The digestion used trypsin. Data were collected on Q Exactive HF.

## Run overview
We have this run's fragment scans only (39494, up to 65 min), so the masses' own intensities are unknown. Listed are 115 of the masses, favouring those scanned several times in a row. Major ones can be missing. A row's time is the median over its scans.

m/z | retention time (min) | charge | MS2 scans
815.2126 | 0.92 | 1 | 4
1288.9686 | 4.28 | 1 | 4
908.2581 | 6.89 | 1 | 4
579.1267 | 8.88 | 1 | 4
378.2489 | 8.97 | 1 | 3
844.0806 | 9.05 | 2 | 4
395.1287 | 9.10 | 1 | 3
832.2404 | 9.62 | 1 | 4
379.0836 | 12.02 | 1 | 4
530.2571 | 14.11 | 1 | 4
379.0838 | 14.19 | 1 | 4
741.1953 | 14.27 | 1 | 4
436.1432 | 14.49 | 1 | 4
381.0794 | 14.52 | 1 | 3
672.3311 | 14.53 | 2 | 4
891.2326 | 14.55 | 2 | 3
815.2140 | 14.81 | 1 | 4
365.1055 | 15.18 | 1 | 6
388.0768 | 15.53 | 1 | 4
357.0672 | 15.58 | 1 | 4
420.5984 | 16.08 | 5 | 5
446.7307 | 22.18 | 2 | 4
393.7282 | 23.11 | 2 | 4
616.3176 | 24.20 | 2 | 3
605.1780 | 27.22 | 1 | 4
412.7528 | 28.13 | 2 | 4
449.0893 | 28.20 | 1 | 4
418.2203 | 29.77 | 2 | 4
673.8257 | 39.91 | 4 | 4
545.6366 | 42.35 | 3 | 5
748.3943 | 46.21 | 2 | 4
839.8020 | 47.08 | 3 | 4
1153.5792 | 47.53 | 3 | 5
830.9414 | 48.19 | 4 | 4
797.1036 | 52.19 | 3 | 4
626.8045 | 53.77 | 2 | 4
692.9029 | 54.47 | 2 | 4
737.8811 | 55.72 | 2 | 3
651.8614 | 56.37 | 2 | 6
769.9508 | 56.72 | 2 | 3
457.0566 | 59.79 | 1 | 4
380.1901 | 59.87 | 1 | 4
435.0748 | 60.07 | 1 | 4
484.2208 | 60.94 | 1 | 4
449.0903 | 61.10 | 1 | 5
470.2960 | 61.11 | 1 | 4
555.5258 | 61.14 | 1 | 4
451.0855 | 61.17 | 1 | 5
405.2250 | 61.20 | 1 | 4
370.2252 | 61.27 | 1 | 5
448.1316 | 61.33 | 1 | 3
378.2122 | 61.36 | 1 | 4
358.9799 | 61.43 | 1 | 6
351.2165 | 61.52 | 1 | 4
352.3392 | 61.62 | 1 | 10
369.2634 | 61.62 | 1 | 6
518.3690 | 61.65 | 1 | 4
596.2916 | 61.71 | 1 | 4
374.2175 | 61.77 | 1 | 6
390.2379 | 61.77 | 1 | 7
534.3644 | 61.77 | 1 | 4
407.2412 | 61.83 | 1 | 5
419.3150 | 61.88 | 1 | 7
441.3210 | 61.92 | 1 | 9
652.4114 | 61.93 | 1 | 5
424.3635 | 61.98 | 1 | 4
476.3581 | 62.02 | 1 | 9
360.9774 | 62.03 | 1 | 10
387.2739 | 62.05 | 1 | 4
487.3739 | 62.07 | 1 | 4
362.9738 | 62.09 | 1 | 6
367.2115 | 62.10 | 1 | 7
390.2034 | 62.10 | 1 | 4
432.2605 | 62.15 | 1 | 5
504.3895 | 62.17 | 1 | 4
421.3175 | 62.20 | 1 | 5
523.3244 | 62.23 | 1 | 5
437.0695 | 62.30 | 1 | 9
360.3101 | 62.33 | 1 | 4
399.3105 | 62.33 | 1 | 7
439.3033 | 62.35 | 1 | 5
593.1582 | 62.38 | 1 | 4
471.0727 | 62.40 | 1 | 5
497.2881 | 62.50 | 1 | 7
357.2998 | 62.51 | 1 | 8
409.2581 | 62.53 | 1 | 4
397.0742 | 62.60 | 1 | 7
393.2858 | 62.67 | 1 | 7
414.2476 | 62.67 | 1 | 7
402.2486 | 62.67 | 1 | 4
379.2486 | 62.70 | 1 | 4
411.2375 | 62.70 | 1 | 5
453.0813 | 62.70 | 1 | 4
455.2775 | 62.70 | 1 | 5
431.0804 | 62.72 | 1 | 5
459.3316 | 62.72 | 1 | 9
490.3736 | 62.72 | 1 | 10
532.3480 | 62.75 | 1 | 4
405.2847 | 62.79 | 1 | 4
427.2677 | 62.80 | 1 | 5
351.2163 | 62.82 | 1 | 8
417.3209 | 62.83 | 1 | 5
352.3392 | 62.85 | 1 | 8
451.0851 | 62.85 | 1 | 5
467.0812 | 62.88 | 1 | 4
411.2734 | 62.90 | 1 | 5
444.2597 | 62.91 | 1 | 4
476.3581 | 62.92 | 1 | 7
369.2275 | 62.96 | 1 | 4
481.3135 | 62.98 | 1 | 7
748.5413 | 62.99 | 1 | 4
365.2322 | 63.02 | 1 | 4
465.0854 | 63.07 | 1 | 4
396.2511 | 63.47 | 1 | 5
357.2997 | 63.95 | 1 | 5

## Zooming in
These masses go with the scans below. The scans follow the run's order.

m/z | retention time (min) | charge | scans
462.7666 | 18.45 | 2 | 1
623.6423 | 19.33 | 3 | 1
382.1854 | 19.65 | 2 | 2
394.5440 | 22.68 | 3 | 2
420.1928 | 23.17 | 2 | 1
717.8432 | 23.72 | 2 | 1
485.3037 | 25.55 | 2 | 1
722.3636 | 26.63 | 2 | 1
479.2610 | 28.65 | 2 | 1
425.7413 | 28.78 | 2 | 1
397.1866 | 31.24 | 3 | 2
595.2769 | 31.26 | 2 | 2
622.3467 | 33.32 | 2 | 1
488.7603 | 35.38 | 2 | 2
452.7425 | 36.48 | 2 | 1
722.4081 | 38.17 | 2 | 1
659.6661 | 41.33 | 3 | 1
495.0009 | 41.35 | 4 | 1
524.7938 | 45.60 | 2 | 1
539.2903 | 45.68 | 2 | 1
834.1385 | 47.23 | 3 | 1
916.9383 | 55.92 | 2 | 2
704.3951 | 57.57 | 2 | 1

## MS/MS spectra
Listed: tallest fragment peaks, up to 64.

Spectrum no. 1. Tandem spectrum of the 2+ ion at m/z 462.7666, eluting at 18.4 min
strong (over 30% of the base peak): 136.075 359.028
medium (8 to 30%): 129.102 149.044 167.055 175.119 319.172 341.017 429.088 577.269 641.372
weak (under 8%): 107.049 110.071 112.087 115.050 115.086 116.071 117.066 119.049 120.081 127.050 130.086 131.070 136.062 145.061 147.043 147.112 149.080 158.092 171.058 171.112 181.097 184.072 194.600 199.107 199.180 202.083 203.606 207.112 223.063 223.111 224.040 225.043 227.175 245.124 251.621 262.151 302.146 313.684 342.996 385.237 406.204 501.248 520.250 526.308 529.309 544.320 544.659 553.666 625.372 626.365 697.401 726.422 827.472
First choice: PTTVTHLR
Confidence: 0.90
Not ruled out: none in contention
Peaks accounted for: 175.119 is y1, 319.172 is b6++, 110.071 is immonium H, 726.422 is y6, 827.472 is y7, 171.112 is a2, 526.308 is y4, 158.092 is y1-NH3, 199.107 is b2, 625.372 is y5, 112.087 is immonium R-NH3, 181.097 is b2-H2O

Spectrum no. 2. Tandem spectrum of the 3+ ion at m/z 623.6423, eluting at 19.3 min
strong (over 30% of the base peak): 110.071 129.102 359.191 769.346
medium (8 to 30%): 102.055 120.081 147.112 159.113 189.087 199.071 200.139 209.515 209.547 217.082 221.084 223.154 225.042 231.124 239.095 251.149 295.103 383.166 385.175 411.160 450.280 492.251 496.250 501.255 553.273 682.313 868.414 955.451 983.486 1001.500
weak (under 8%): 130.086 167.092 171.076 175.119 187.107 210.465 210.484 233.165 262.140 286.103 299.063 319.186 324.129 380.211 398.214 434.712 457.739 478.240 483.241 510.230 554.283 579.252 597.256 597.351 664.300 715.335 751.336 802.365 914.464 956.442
First choice: AKHLFTSESVSEGHPDK
Confidence: 0.99
Not ruled out: none in contention
Peaks accounted for: 769.346 is y7, 359.191 is y3, 129.102 is y1-H2O, 110.071 is immonium H, 411.160 is internal-SEGH, 553.273 is y5, 251.149 is internal-HL, 955.451 is y9, 159.113 is internal-SV-CO, 868.414 is y8, 1001.500 is b9, 147.112 is y1, 983.486 is b9-H2O, 120.081 is immonium F, 217.082 is internal-SE, 682.313 is y6, 385.175 is y7++, 501.255 is b9++, 200.139 is b2, 189.087 is internal-TS, 223.154 is internal-HL-CO, 102.055 is immonium E, 450.280 is b4, 496.250 is y4, 199.071 is internal-SE-H2O, 492.251 is b9-H2O++, 478.240 is y4-H2O, 914.464 is b8, 130.086 is y1-NH3, 319.186 is b3-H2O, 262.140 is y2, 434.712 is y8++, 597.351 is b5, 398.214 is internal-HLF, 324.129 is internal-EGH, 171.076 is internal-TS-H2O, 664.300 is y6-H2O, 457.739 is b8++, 187.107 is internal-SV, 751.336 is y7-H2O

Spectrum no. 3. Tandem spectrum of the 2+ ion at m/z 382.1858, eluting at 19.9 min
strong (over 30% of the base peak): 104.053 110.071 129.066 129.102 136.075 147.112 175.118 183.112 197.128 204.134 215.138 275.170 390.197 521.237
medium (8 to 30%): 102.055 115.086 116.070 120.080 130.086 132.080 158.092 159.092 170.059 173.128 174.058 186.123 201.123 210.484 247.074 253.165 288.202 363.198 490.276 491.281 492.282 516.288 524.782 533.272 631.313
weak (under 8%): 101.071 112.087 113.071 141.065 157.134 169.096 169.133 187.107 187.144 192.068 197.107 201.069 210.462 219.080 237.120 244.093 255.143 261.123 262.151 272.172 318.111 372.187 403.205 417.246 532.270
First choice: EIMDAGK
Confidence: 0.98
Not ruled out: none in contention
Peaks accounted for: 521.237 is y5, 390.197 is y4, 104.053 is immonium M, 275.170 is y3, 129.102 is y1-H2O, 204.134 is y2, 215.138 is a2, 147.112 is y1, 130.086 is y1-NH3, 186.123 is y2-H2O, 102.055 is a1, 318.111 is internal-MDA, 261.123 is y5++, 187.107 is y2-NH3, 244.093 is internal-DAG, 372.187 is y4-H2O

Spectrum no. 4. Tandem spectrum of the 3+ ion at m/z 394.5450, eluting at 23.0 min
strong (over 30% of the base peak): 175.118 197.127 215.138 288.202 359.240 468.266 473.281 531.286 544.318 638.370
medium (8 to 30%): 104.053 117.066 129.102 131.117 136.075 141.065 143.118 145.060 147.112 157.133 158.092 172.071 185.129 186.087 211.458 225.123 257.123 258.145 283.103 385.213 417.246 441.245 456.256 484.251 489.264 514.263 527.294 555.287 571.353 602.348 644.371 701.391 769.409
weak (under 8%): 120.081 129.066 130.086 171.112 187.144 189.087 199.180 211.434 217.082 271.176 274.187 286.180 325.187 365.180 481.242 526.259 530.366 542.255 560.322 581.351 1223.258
First choice: LQGNMGIGHVR
Confidence: 0.99
Not ruled out: none in contention
Peaks accounted for: 175.118 is y1, 468.266 is y4, 638.370 is y6, 385.213 is y7++, 158.092 is y1-NH3, 225.123 is b2-NH3, 104.053 is immonium M, 769.409 is y7, 526.259 is y10-NH3++, 271.176 is a3, 274.187 is y2, 581.351 is y5

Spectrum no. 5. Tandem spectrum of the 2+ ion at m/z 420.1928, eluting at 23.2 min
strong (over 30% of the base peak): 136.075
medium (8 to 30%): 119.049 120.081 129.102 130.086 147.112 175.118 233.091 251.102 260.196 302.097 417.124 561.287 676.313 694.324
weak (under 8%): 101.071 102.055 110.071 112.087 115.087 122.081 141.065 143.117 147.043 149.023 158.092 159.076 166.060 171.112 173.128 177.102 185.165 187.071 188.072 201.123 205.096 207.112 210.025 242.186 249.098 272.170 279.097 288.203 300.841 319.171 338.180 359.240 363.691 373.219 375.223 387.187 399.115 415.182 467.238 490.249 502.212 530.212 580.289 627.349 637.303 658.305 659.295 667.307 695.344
First choice: YDADDLK
Confidence: 0.99
Not ruled out: none in contention
Peaks accounted for: 136.075 is immonium Y, 676.313 is y6, 260.196 is y2, 147.112 is y1, 129.102 is y1-H2O, 302.097 is internal-DAD, 561.287 is y5, 251.102 is a2, 417.124 is internal-DADD, 130.086 is y1-NH3, 279.097 is b2, 187.071 is internal-DA, 375.223 is y3, 490.249 is y4, 159.076 is internal-DA-CO, 242.186 is y2-H2O, 658.305 is y6-H2O, 188.072 is internal-DA 13C, 415.182 is internal-ADDL

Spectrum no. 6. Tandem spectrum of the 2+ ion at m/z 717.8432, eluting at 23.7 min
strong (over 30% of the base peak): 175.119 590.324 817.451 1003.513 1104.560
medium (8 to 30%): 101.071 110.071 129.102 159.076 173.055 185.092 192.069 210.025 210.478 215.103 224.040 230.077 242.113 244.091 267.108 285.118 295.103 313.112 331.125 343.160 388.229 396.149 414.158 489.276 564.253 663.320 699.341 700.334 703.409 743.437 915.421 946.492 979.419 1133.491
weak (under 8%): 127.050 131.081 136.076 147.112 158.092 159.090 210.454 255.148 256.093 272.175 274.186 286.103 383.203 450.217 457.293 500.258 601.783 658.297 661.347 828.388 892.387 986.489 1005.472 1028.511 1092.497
First choice: GDGTTGENITTNVR
Confidence: 0.99
Not ruled out: none in contention
Peaks accounted for: 1003.513 is y9, 590.324 is y5, 817.451 is y7, 1104.560 is y10, 175.119 is y1, 703.409 is y6, 489.276 is y4, 946.492 is y8, 414.158 is b5-H2O, 159.076 is internal-GT, 388.229 is y3, 173.055 is b2, 244.091 is internal-EN, 313.112 is b4-H2O, 331.125 is b4, 230.077 is b3, 131.081 is internal-GT-CO, 986.489 is y9-NH3, 274.186 is y2, 158.092 is y1-NH3

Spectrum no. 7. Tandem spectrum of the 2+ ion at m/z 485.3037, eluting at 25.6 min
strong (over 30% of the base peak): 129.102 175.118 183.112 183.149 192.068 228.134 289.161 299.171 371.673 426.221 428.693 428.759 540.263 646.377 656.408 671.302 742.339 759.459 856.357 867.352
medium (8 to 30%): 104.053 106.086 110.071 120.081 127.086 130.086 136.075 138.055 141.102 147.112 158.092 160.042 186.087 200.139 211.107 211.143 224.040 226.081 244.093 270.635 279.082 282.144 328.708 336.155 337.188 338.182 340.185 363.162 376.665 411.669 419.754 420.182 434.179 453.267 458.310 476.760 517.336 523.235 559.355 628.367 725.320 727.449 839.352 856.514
First choice: IPLELKEK
Confidence: 0.99
Not ruled out: none in contention
Peaks accounted for: 428.759 is y7++, 129.102 is y1-H2O, 183.149 is a2, 759.459 is y6, 646.377 is y5, 211.143 is b2, 147.112 is y1, 856.514 is y7, 130.086 is y1-NH3, 517.336 is y4, 628.367 is y5-H2O, 419.754 is y7-H2O++, 453.267 is b4

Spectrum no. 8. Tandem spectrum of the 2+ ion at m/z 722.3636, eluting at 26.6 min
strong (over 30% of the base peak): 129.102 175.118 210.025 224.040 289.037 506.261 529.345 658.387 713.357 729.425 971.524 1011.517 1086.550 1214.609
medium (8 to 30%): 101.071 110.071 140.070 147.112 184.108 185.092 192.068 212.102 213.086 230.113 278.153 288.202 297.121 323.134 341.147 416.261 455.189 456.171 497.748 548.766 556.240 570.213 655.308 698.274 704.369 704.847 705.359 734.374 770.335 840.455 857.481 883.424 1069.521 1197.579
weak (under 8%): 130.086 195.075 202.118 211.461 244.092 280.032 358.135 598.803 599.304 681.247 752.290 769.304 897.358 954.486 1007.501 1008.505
First choice: QTQDNQAELQIR
Confidence: 0.99
Not ruled out: none in contention
Peaks accounted for: 729.425 is y6, 713.357 is precursor-H2O++, 175.118 is y1, 658.387 is y5, 529.345 is y4, 1086.550 is y9, 971.524 is y8, 1214.609 is y10, 416.261 is y3, 212.102 is b2-H2O, 101.071 is a1, 857.481 is y7, 288.202 is y2, 840.455 is y7-NH3, 230.113 is b2, 455.189 is b4-H2O, 1197.579 is y10-NH3, 698.274 is b6-NH3, 213.086 is b2-NH3, 1069.521 is y9-NH3, 456.171 is b4-NH3, 341.147 is b3-NH3, 570.213 is b5-NH3, 202.118 is a2, 599.304 is y10-H2O++ 13C, 244.092 is internal-QD, 598.803 is y10-H2O++, 769.304 is b7-NH3, 358.135 is internal-QDN

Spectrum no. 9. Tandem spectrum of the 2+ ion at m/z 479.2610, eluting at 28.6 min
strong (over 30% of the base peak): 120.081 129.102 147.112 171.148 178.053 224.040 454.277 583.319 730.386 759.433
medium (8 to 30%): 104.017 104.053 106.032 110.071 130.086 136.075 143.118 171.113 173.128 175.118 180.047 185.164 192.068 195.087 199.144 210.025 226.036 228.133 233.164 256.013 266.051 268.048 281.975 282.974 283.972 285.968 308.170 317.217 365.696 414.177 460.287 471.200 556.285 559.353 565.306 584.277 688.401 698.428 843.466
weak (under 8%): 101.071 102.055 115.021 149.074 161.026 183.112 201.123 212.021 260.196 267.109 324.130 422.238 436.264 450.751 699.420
First choice: GGLFEHGLK
Confidence: 0.99
Not ruled out: none in contention
Peaks accounted for: 730.386 is y6, 120.081 is immonium F, 454.277 is y4, 129.102 is y1-H2O, 583.319 is y5, 147.112 is y1, 110.071 is immonium H, 317.217 is y3, 130.086 is y1-NH3, 228.133 is b3, 365.696 is y6++, 471.200 is internal-FEHG, 565.306 is y5-H2O, 414.177 is internal-FEH, 308.170 is internal-HGL, 843.466 is y7, 102.055 is immonium E, 422.238 is y7++, 436.264 is y4-H2O, 324.130 is internal-EHG, 260.196 is y2, 450.751 is y8++

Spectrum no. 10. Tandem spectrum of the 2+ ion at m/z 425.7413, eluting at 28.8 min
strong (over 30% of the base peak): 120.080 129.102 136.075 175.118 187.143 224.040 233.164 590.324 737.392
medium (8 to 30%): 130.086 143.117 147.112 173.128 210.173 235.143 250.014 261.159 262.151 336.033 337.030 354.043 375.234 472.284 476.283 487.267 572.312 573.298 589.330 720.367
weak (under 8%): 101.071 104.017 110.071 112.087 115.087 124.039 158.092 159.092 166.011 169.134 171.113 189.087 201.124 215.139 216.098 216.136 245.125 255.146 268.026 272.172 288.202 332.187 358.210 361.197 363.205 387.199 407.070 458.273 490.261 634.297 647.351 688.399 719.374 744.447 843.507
First choice: IFNTLSR
Confidence: 0.98
Not ruled out: none in contention
Peaks accounted for: 590.324 is y5, 120.080 is immonium F, 737.392 is y6, 233.164 is a2, 187.143 is internal-TL-CO, 175.118 is y1, 476.283 is y4, 573.298 is y5-NH3, 375.234 is y3, 589.330 is b5, 173.128 is internal-LS-CO, 572.312 is b5-NH3, 720.367 is y6-NH3, 261.159 is b2, 262.151 is y2, 158.092 is y1-NH3, 201.124 is internal-LS, 216.098 is internal-NT, 245.125 is y2-NH3, 112.087 is immonium R-NH3, 215.139 is internal-TL, 358.210 is y3-NH3, 458.273 is y4-H2O, 719.374 is y6-H2O

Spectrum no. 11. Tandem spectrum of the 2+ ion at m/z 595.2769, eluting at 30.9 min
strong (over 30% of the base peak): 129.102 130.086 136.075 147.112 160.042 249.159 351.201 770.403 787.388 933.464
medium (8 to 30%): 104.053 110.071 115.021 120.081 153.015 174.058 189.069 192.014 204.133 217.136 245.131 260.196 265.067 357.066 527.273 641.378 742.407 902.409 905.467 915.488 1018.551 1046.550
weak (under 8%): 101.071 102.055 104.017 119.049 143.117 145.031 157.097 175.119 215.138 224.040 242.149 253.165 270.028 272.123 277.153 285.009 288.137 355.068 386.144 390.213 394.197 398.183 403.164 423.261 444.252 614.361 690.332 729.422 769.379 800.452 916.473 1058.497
First choice: MGVDPYHGWK
Confidence: 0.99
Not ruled out: none in contention
Peaks accounted for: 136.075 is immonium Y, 147.112 is y1, 129.102 is y1-H2O, 787.388 is y6, 130.086 is y1-NH3, 104.053 is immonium M, 189.069 is b2, 527.273 is y4, 110.071 is immonium H, 902.409 is y7, 394.197 is y6++, 390.213 is y3, 272.123 is internal-GVD, 1058.497 is y9, 690.332 is y5, 403.164 is b4, 398.183 is internal-PYH, 288.137 is b3

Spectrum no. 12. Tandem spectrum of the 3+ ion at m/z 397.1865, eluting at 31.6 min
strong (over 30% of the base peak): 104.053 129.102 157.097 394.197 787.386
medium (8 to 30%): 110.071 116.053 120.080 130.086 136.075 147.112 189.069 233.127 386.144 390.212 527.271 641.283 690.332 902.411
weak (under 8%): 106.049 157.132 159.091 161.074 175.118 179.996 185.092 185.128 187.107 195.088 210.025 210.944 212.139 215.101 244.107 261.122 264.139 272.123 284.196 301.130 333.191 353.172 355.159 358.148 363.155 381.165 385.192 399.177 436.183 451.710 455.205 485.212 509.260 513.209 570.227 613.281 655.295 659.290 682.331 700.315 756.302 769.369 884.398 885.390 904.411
The same neutral mass as scan 11, at another charge. Recurring here: scan 11's b2, y1, y3, y4, y5, y6, y6++ and y7.
First choice: MGVDPYHGWK
Confidence: 0.99
Not ruled out: none in contention
Peaks accounted for: 129.102 is y1-H2O, 104.053 is immonium M, 787.386 is y6, 394.197 is y6++, 157.097 is internal-GV, 527.271 is y4, 110.071 is immonium H, 390.212 is y3, 147.112 is y1, 136.075 is immonium Y, 902.411 is y7, 690.332 is y5, 130.086 is y1-NH3, 233.127 is internal-PY-CO, 189.069 is b2, 641.283 is internal-PYHGW, 381.165 is internal-HGW, 451.710 is y7++, 272.123 is internal-GVD, 195.088 is internal-HG, 333.191 is y2, 455.205 is internal-PYHG, 215.101 is internal-VD, 264.139 is y4++, 509.260 is y4-H2O, 161.074 is a2, 187.107 is internal-VD-CO, 159.091 is immonium W, 513.209 is internal-DPYH, 261.122 is internal-PY, 301.130 is internal-YH, 358.148 is internal-YHG, 885.390 is y7-NH3, 244.107 is internal-GW, 884.398 is y7-H2O

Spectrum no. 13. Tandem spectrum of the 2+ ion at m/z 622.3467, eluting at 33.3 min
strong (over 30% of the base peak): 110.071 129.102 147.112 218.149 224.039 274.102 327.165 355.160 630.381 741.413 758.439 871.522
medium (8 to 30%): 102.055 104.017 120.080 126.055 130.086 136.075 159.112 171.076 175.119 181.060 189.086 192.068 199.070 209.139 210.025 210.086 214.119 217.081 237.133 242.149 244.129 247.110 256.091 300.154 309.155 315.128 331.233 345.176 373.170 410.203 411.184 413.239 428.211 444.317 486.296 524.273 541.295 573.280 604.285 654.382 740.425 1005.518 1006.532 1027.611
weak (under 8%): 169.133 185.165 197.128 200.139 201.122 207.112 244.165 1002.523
First choice: ESGVIQGELIAK
Confidence: 0.99
Not ruled out: none in contention
Peaks accounted for: 129.102 is y1-H2O, 871.522 is y8, 630.381 is y6, 355.160 is b4-H2O, 758.439 is y7, 741.413 is y7-NH3, 218.149 is y2, 274.102 is b3, 147.112 is y1, 345.176 is a4, 256.091 is b3-H2O, 300.154 is internal-GEL, 331.233 is y3, 373.170 is b4, 428.211 is internal-IQGE, 130.086 is y1-NH3, 444.317 is y4, 242.149 is internal-IQ, 740.425 is y7-H2O, 1027.611 is y10, 199.070 is b2-H2O, 189.086 is a2, 315.128 is internal-QGE, 217.081 is b2, 244.129 is internal-SGV, 413.239 is internal-GELI, 102.055 is a1, 201.122 is y2-NH3, 200.139 is y2-H2O

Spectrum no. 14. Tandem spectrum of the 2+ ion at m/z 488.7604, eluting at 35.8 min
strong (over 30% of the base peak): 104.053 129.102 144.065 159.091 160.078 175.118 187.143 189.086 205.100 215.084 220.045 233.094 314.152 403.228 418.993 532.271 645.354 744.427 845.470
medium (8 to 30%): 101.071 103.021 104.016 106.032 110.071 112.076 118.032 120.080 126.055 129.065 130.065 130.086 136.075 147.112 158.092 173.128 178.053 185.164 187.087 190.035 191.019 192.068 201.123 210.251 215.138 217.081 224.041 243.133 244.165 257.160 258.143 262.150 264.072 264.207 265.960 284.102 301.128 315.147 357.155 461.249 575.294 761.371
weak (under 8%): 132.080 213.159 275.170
First choice: MTVIELDR
Confidence: 0.99
Not ruled out: none in contention
Peaks accounted for: 175.118 is y1, 645.354 is y5, 744.427 is y6, 532.271 is y4, 215.084 is b2-H2O, 845.470 is y7, 104.053 is immonium M, 205.100 is a2, 233.094 is b2, 403.228 is y3, 314.152 is b3-H2O, 158.092 is y1-NH3

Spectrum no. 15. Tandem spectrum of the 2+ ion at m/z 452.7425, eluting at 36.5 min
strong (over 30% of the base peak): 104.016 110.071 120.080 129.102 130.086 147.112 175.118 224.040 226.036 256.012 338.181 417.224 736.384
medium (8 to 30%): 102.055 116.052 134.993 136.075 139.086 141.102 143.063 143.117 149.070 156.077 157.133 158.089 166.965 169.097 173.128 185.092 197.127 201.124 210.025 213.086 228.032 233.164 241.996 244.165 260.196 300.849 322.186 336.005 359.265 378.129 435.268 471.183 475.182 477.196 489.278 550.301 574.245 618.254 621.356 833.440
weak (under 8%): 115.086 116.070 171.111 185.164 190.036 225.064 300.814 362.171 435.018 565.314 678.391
First choice: APDFDVIK
Confidence: 0.99
Not ruled out: none in contention
Peaks accounted for: 129.102 is y1-H2O, 120.080 is immonium F, 147.112 is y1, 417.224 is y7++, 736.384 is y6, 130.086 is y1-NH3, 475.182 is internal-PDFD, 378.129 is internal-DFD, 260.196 is y2, 141.102 is a2, 574.245 is internal-PDFDV, 621.356 is y5, 477.196 is internal-DFDV, 833.440 is y7, 169.097 is b2, 359.265 is y3, 362.171 is internal-FDV

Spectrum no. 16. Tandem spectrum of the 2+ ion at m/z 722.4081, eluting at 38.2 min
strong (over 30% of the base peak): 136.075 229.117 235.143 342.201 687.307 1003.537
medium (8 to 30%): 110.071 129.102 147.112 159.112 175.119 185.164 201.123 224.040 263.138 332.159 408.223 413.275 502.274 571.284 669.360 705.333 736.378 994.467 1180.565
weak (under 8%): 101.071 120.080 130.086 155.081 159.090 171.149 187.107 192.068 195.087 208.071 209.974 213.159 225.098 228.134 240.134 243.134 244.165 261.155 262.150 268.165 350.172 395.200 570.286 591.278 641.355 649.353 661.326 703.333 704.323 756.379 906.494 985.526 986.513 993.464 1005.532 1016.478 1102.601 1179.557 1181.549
First choice: VELVPGISSQVSTK
Confidence: 0.99
Not ruled out: none in contention
Peaks accounted for: 229.117 is b2, 1003.537 is y10, 342.201 is b3, 502.274 is y10++, 129.102 is y1-H2O, 201.123 is a2, 736.378 is y7, 185.164 is internal-LV-CO, 159.112 is internal-VS-CO, 147.112 is y1, 906.494 is y9, 155.081 is internal-PG, 570.286 is internal-PGISSQ, 649.353 is y6, 985.526 is y10-H2O, 228.134 is internal-QV, 187.107 is internal-VS, 268.165 is internal-PGI, 101.071 is immonium Q, 130.086 is y1-NH3, 243.134 is internal-EL, 986.513 is y10-NH3, 1102.601 is y11, 213.159 is internal-LV
Likely co-fragmented peptide: YVSVGTTYYFNK/2 at m/z 721.35, with 261.155 is y2, 263.138 is b2, 350.172 is b3, 408.223 is y3, 571.284 is y4, 993.464 is y8, 1179.557 is y10, 1181.549 is b10

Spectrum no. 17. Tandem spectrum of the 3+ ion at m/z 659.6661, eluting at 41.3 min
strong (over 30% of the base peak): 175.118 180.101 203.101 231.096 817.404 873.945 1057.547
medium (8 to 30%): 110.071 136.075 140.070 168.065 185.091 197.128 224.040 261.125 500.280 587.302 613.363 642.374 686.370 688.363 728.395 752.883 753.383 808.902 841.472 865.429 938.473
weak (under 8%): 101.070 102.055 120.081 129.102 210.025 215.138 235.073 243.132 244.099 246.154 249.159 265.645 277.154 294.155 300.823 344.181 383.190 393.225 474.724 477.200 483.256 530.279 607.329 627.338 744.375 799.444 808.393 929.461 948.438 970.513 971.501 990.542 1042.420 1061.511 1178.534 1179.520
First choice: TELEEYRQELVGHFAR
Confidence: 0.99
Not ruled out: none in contention
Peaks accounted for: 873.945 is y14++, 203.101 is a2, 231.096 is b2, 817.404 is y13++, 175.118 is y1, 587.302 is y5, 688.363 is y11++, 753.383 is y12++ 13C, 752.883 is y12++, 110.071 is immonium H, 938.473 is y15++, 686.370 is y6, 136.075 is immonium Y, 865.429 is y14-NH3++, 393.225 is y3, 530.279 is y4, 929.461 is y15-H2O++, 102.055 is immonium E, 243.132 is internal-EL, 808.393 is y13-H2O++, 101.070 is immonium Q, 294.155 is y5++, 215.138 is internal-EL-CO, 246.154 is y2, 265.645 is y4++, 344.181 is b3, 120.081 is immonium F, 1178.534 is b9, 744.375 is y12-NH3++
Likely co-fragmented peptide: IM(+15.99)SEIDIPLDR/2 at m/z 659.34, with 261.125 is b2, 477.200 is b4, 500.280 is y4, 613.363 is y5, 728.395 is y6, 841.472 is y7, 970.513 is y8, 1057.547 is y9

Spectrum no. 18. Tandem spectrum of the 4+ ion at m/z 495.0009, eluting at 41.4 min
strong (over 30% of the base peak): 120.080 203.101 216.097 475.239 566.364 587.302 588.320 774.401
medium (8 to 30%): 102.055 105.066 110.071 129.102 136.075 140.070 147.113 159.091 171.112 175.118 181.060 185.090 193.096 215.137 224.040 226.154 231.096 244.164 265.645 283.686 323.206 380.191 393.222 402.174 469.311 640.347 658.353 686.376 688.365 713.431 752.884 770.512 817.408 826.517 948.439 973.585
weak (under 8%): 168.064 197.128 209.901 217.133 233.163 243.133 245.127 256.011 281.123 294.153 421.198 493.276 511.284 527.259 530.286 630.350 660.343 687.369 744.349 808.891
The same neutral mass as scan 17, at another charge and at about the same time. Recurring here: scan 17's y4, y4++, y5, y5++, y6, y11++, y12++ and y13++.
First choice: TELEEYRQELVGHFAR
Confidence: 0.99
Not ruled out: none in contention
Peaks accounted for: 120.080 is immonium F, 203.101 is a2, 587.302 is y5, 817.408 is y13++, 136.075 is immonium Y, 752.884 is y12++, 175.118 is y1, 688.365 is y11++, 231.096 is b2, 110.071 is immonium H, 686.376 is y6, 393.222 is y3, 102.055 is immonium E, 265.645 is y4++, 294.153 is y5++, 530.286 is y4, 808.891 is y13-NH3++

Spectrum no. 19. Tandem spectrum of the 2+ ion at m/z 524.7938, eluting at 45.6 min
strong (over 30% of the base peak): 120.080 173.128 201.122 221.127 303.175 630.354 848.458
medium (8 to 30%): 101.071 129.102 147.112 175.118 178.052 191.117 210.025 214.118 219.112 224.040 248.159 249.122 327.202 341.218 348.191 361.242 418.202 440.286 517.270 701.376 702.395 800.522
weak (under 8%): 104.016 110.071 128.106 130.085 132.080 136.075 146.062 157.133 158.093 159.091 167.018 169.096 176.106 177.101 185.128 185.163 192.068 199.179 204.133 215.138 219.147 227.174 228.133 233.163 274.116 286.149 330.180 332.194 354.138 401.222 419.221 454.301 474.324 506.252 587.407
First choice: SIFALVDQR
Confidence: 0.99
Not ruled out: none in contention
Peaks accounted for: 173.128 is a2, 120.080 is immonium F, 303.175 is y2, 848.458 is y7, 201.122 is b2, 630.354 is y5, 517.270 is y4, 219.112 is internal-FA, 348.191 is b3, 191.117 is internal-FA-CO, 175.118 is y1, 418.202 is y3, 101.071 is immonium Q, 286.149 is y2-NH3, 332.194 is internal-IFA, 158.093 is y1-NH3, 330.180 is b3-H2O, 185.128 is internal-AL, 157.133 is internal-AL-CO
Likely co-fragmented peptide: TFVNLIITK/2 at m/z 524.82, with 147.112 is y1, 248.159 is y2, 249.122 is b2, 361.242 is y3, 474.324 is y4, 587.407 is y5, 800.522 is y7

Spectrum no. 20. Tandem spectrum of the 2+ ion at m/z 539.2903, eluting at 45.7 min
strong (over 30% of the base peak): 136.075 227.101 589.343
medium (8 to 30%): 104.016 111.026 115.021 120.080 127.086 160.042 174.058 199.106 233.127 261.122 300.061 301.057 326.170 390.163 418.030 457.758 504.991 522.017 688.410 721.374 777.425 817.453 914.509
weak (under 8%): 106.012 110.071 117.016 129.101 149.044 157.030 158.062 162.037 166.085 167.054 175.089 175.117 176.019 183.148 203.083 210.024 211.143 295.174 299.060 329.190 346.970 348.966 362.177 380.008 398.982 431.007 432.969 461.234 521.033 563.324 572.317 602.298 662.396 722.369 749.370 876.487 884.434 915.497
First choice: YPEVPLFGR
Confidence: 0.99
Not ruled out: none in contention
Peaks accounted for: 589.343 is y5, 136.075 is immonium Y, 227.101 is internal-PE, 817.453 is y7, 688.410 is y6, 120.080 is immonium F, 326.170 is internal-PEV, 390.163 is b3, 914.509 is y8, 199.106 is internal-PE-CO, 261.122 is b2, 233.127 is a2, 457.758 is y8++, 175.117 is y1, 183.148 is internal-PL-CO, 362.177 is y3-NH3, 211.143 is internal-PL, 572.317 is y5-NH3, 295.174 is y5++
Likely co-fragmented peptide: AMVDVFLQR/2 at m/z 539.79, with 203.083 is b2, 563.324 is y4, 662.396 is y5, 777.425 is y6, 876.487 is y7

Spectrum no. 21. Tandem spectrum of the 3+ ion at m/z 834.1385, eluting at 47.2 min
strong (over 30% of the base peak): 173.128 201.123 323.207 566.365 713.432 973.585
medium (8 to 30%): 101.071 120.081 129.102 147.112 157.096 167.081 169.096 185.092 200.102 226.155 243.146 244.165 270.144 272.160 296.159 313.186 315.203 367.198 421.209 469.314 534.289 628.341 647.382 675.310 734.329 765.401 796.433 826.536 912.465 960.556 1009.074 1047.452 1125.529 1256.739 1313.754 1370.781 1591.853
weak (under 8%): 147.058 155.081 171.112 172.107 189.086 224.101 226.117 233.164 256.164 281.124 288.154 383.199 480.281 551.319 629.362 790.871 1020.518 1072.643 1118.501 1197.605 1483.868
First choice: QALALAVNKPAIIDAVFHGAGQPAK
Confidence: 0.85
Not ruled out: none in contention
Peaks accounted for: 201.123 is y2-NH3, 129.102 is y1-H2O, 120.081 is immonium F, 313.186 is b3, 315.203 is y3, 628.341 is y7, 1591.853 is y16, 200.102 is b2, 296.159 is b3-NH3, 101.071 is a1, 367.198 is b4-NH3, 765.401 is y8, 912.465 is y9, 796.433 is y16++, 147.112 is y1, 172.107 is a2, 256.164 is internal-ALA, 1197.605 is y12, 383.199 is y8++, 480.281 is b5-NH3, 551.319 is b6-NH3

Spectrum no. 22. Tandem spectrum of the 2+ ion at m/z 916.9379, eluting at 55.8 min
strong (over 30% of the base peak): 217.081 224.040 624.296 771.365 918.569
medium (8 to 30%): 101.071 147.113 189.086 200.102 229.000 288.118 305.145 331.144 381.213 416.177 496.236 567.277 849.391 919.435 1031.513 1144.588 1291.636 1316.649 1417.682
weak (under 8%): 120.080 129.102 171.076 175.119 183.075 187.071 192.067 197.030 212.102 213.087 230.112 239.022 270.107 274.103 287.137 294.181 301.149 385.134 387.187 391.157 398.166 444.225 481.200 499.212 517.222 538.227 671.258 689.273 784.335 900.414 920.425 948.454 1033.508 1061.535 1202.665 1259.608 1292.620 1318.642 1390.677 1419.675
First choice: TDAQTGDILFFGADSFK
Confidence: 0.99
Not ruled out: none in contention
Peaks accounted for: 217.081 is b2, 624.296 is y6, 771.365 is y7, 1031.513 is y9, 1316.649 is y12, 1417.682 is y13, 200.102 is internal-AQ, 288.118 is b3, 101.071 is immonium Q, 496.236 is y4, 381.213 is y3, 1144.588 is y10, 416.177 is b4, 147.113 is y1, 189.086 is a2, 567.277 is y5, 1259.608 is y11, 294.181 is y2, 274.103 is internal-TGD, 120.080 is immonium F, 129.102 is y1-H2O, 398.166 is b4-H2O, 270.107 is b3-H2O, 230.112 is internal-QT, 499.212 is b5-H2O, 212.102 is internal-QT-H2O, 391.157 is internal-FGAD, 689.273 is b7, 671.258 is b7-H2O, 301.149 is internal-AQT, 784.335 is b8-H2O, 387.187 is internal-TGDI, 187.071 is internal-DA, 900.414 is y8-H2O, 517.222 is b5

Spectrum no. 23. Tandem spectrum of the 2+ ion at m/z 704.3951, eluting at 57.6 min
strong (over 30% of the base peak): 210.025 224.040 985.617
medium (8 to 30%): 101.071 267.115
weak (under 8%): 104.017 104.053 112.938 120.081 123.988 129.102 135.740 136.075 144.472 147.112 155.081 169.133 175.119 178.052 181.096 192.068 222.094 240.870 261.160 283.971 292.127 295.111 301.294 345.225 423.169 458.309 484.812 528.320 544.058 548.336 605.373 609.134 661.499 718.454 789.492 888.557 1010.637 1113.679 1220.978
First choice: MYQPVALFIGLR
Confidence: 0.99
Not ruled out: none in contention
Peaks accounted for: 985.617 is y9, 267.115 is a2, 101.071 is immonium Q, 136.075 is immonium Y, 789.492 is y7, 175.119 is y1, 423.169 is b3, 295.111 is b2, 120.081 is immonium F, 718.454 is y6, 888.557 is y8, 605.373 is y5, 104.053 is immonium M, 458.309 is y4, 528.320 is internal-PVALF, 1113.679 is y10, 345.225 is y3

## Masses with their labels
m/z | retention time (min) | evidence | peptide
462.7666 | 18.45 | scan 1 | PTTVTHLR
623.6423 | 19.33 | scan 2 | AKHLFTSESVSEGHPDK
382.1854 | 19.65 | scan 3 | EIMDAGK
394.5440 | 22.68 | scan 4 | LQGNMGIGHVR
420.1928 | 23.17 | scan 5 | YDADDLK
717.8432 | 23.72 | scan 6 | GDGTTGENITTNVR
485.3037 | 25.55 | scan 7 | IPLELKEK
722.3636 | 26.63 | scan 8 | QTQDNQAELQIR
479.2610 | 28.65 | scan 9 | GGLFEHGLK
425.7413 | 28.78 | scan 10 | IFNTLSR
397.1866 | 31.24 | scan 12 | MGVDPYHGWK
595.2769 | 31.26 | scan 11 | MGVDPYHGWK
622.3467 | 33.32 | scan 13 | ESGVIQGELIAK
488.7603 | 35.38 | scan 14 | MTVIELDR
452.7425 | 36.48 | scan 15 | APDFDVIK
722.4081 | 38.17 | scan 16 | VELVPGISSQVSTK
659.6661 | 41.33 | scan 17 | TELEEYRQELVGHFAR
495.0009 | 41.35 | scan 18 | TELEEYRQELVGHFAR
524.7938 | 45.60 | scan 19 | SIFALVDQR
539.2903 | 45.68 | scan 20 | YPEVPLFGR
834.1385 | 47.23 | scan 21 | QALALAVNKPAIIDAVFHGAGQPAK
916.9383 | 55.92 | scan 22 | TDAQTGDILFFGADSFK
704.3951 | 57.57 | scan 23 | MYQPVALFIGLR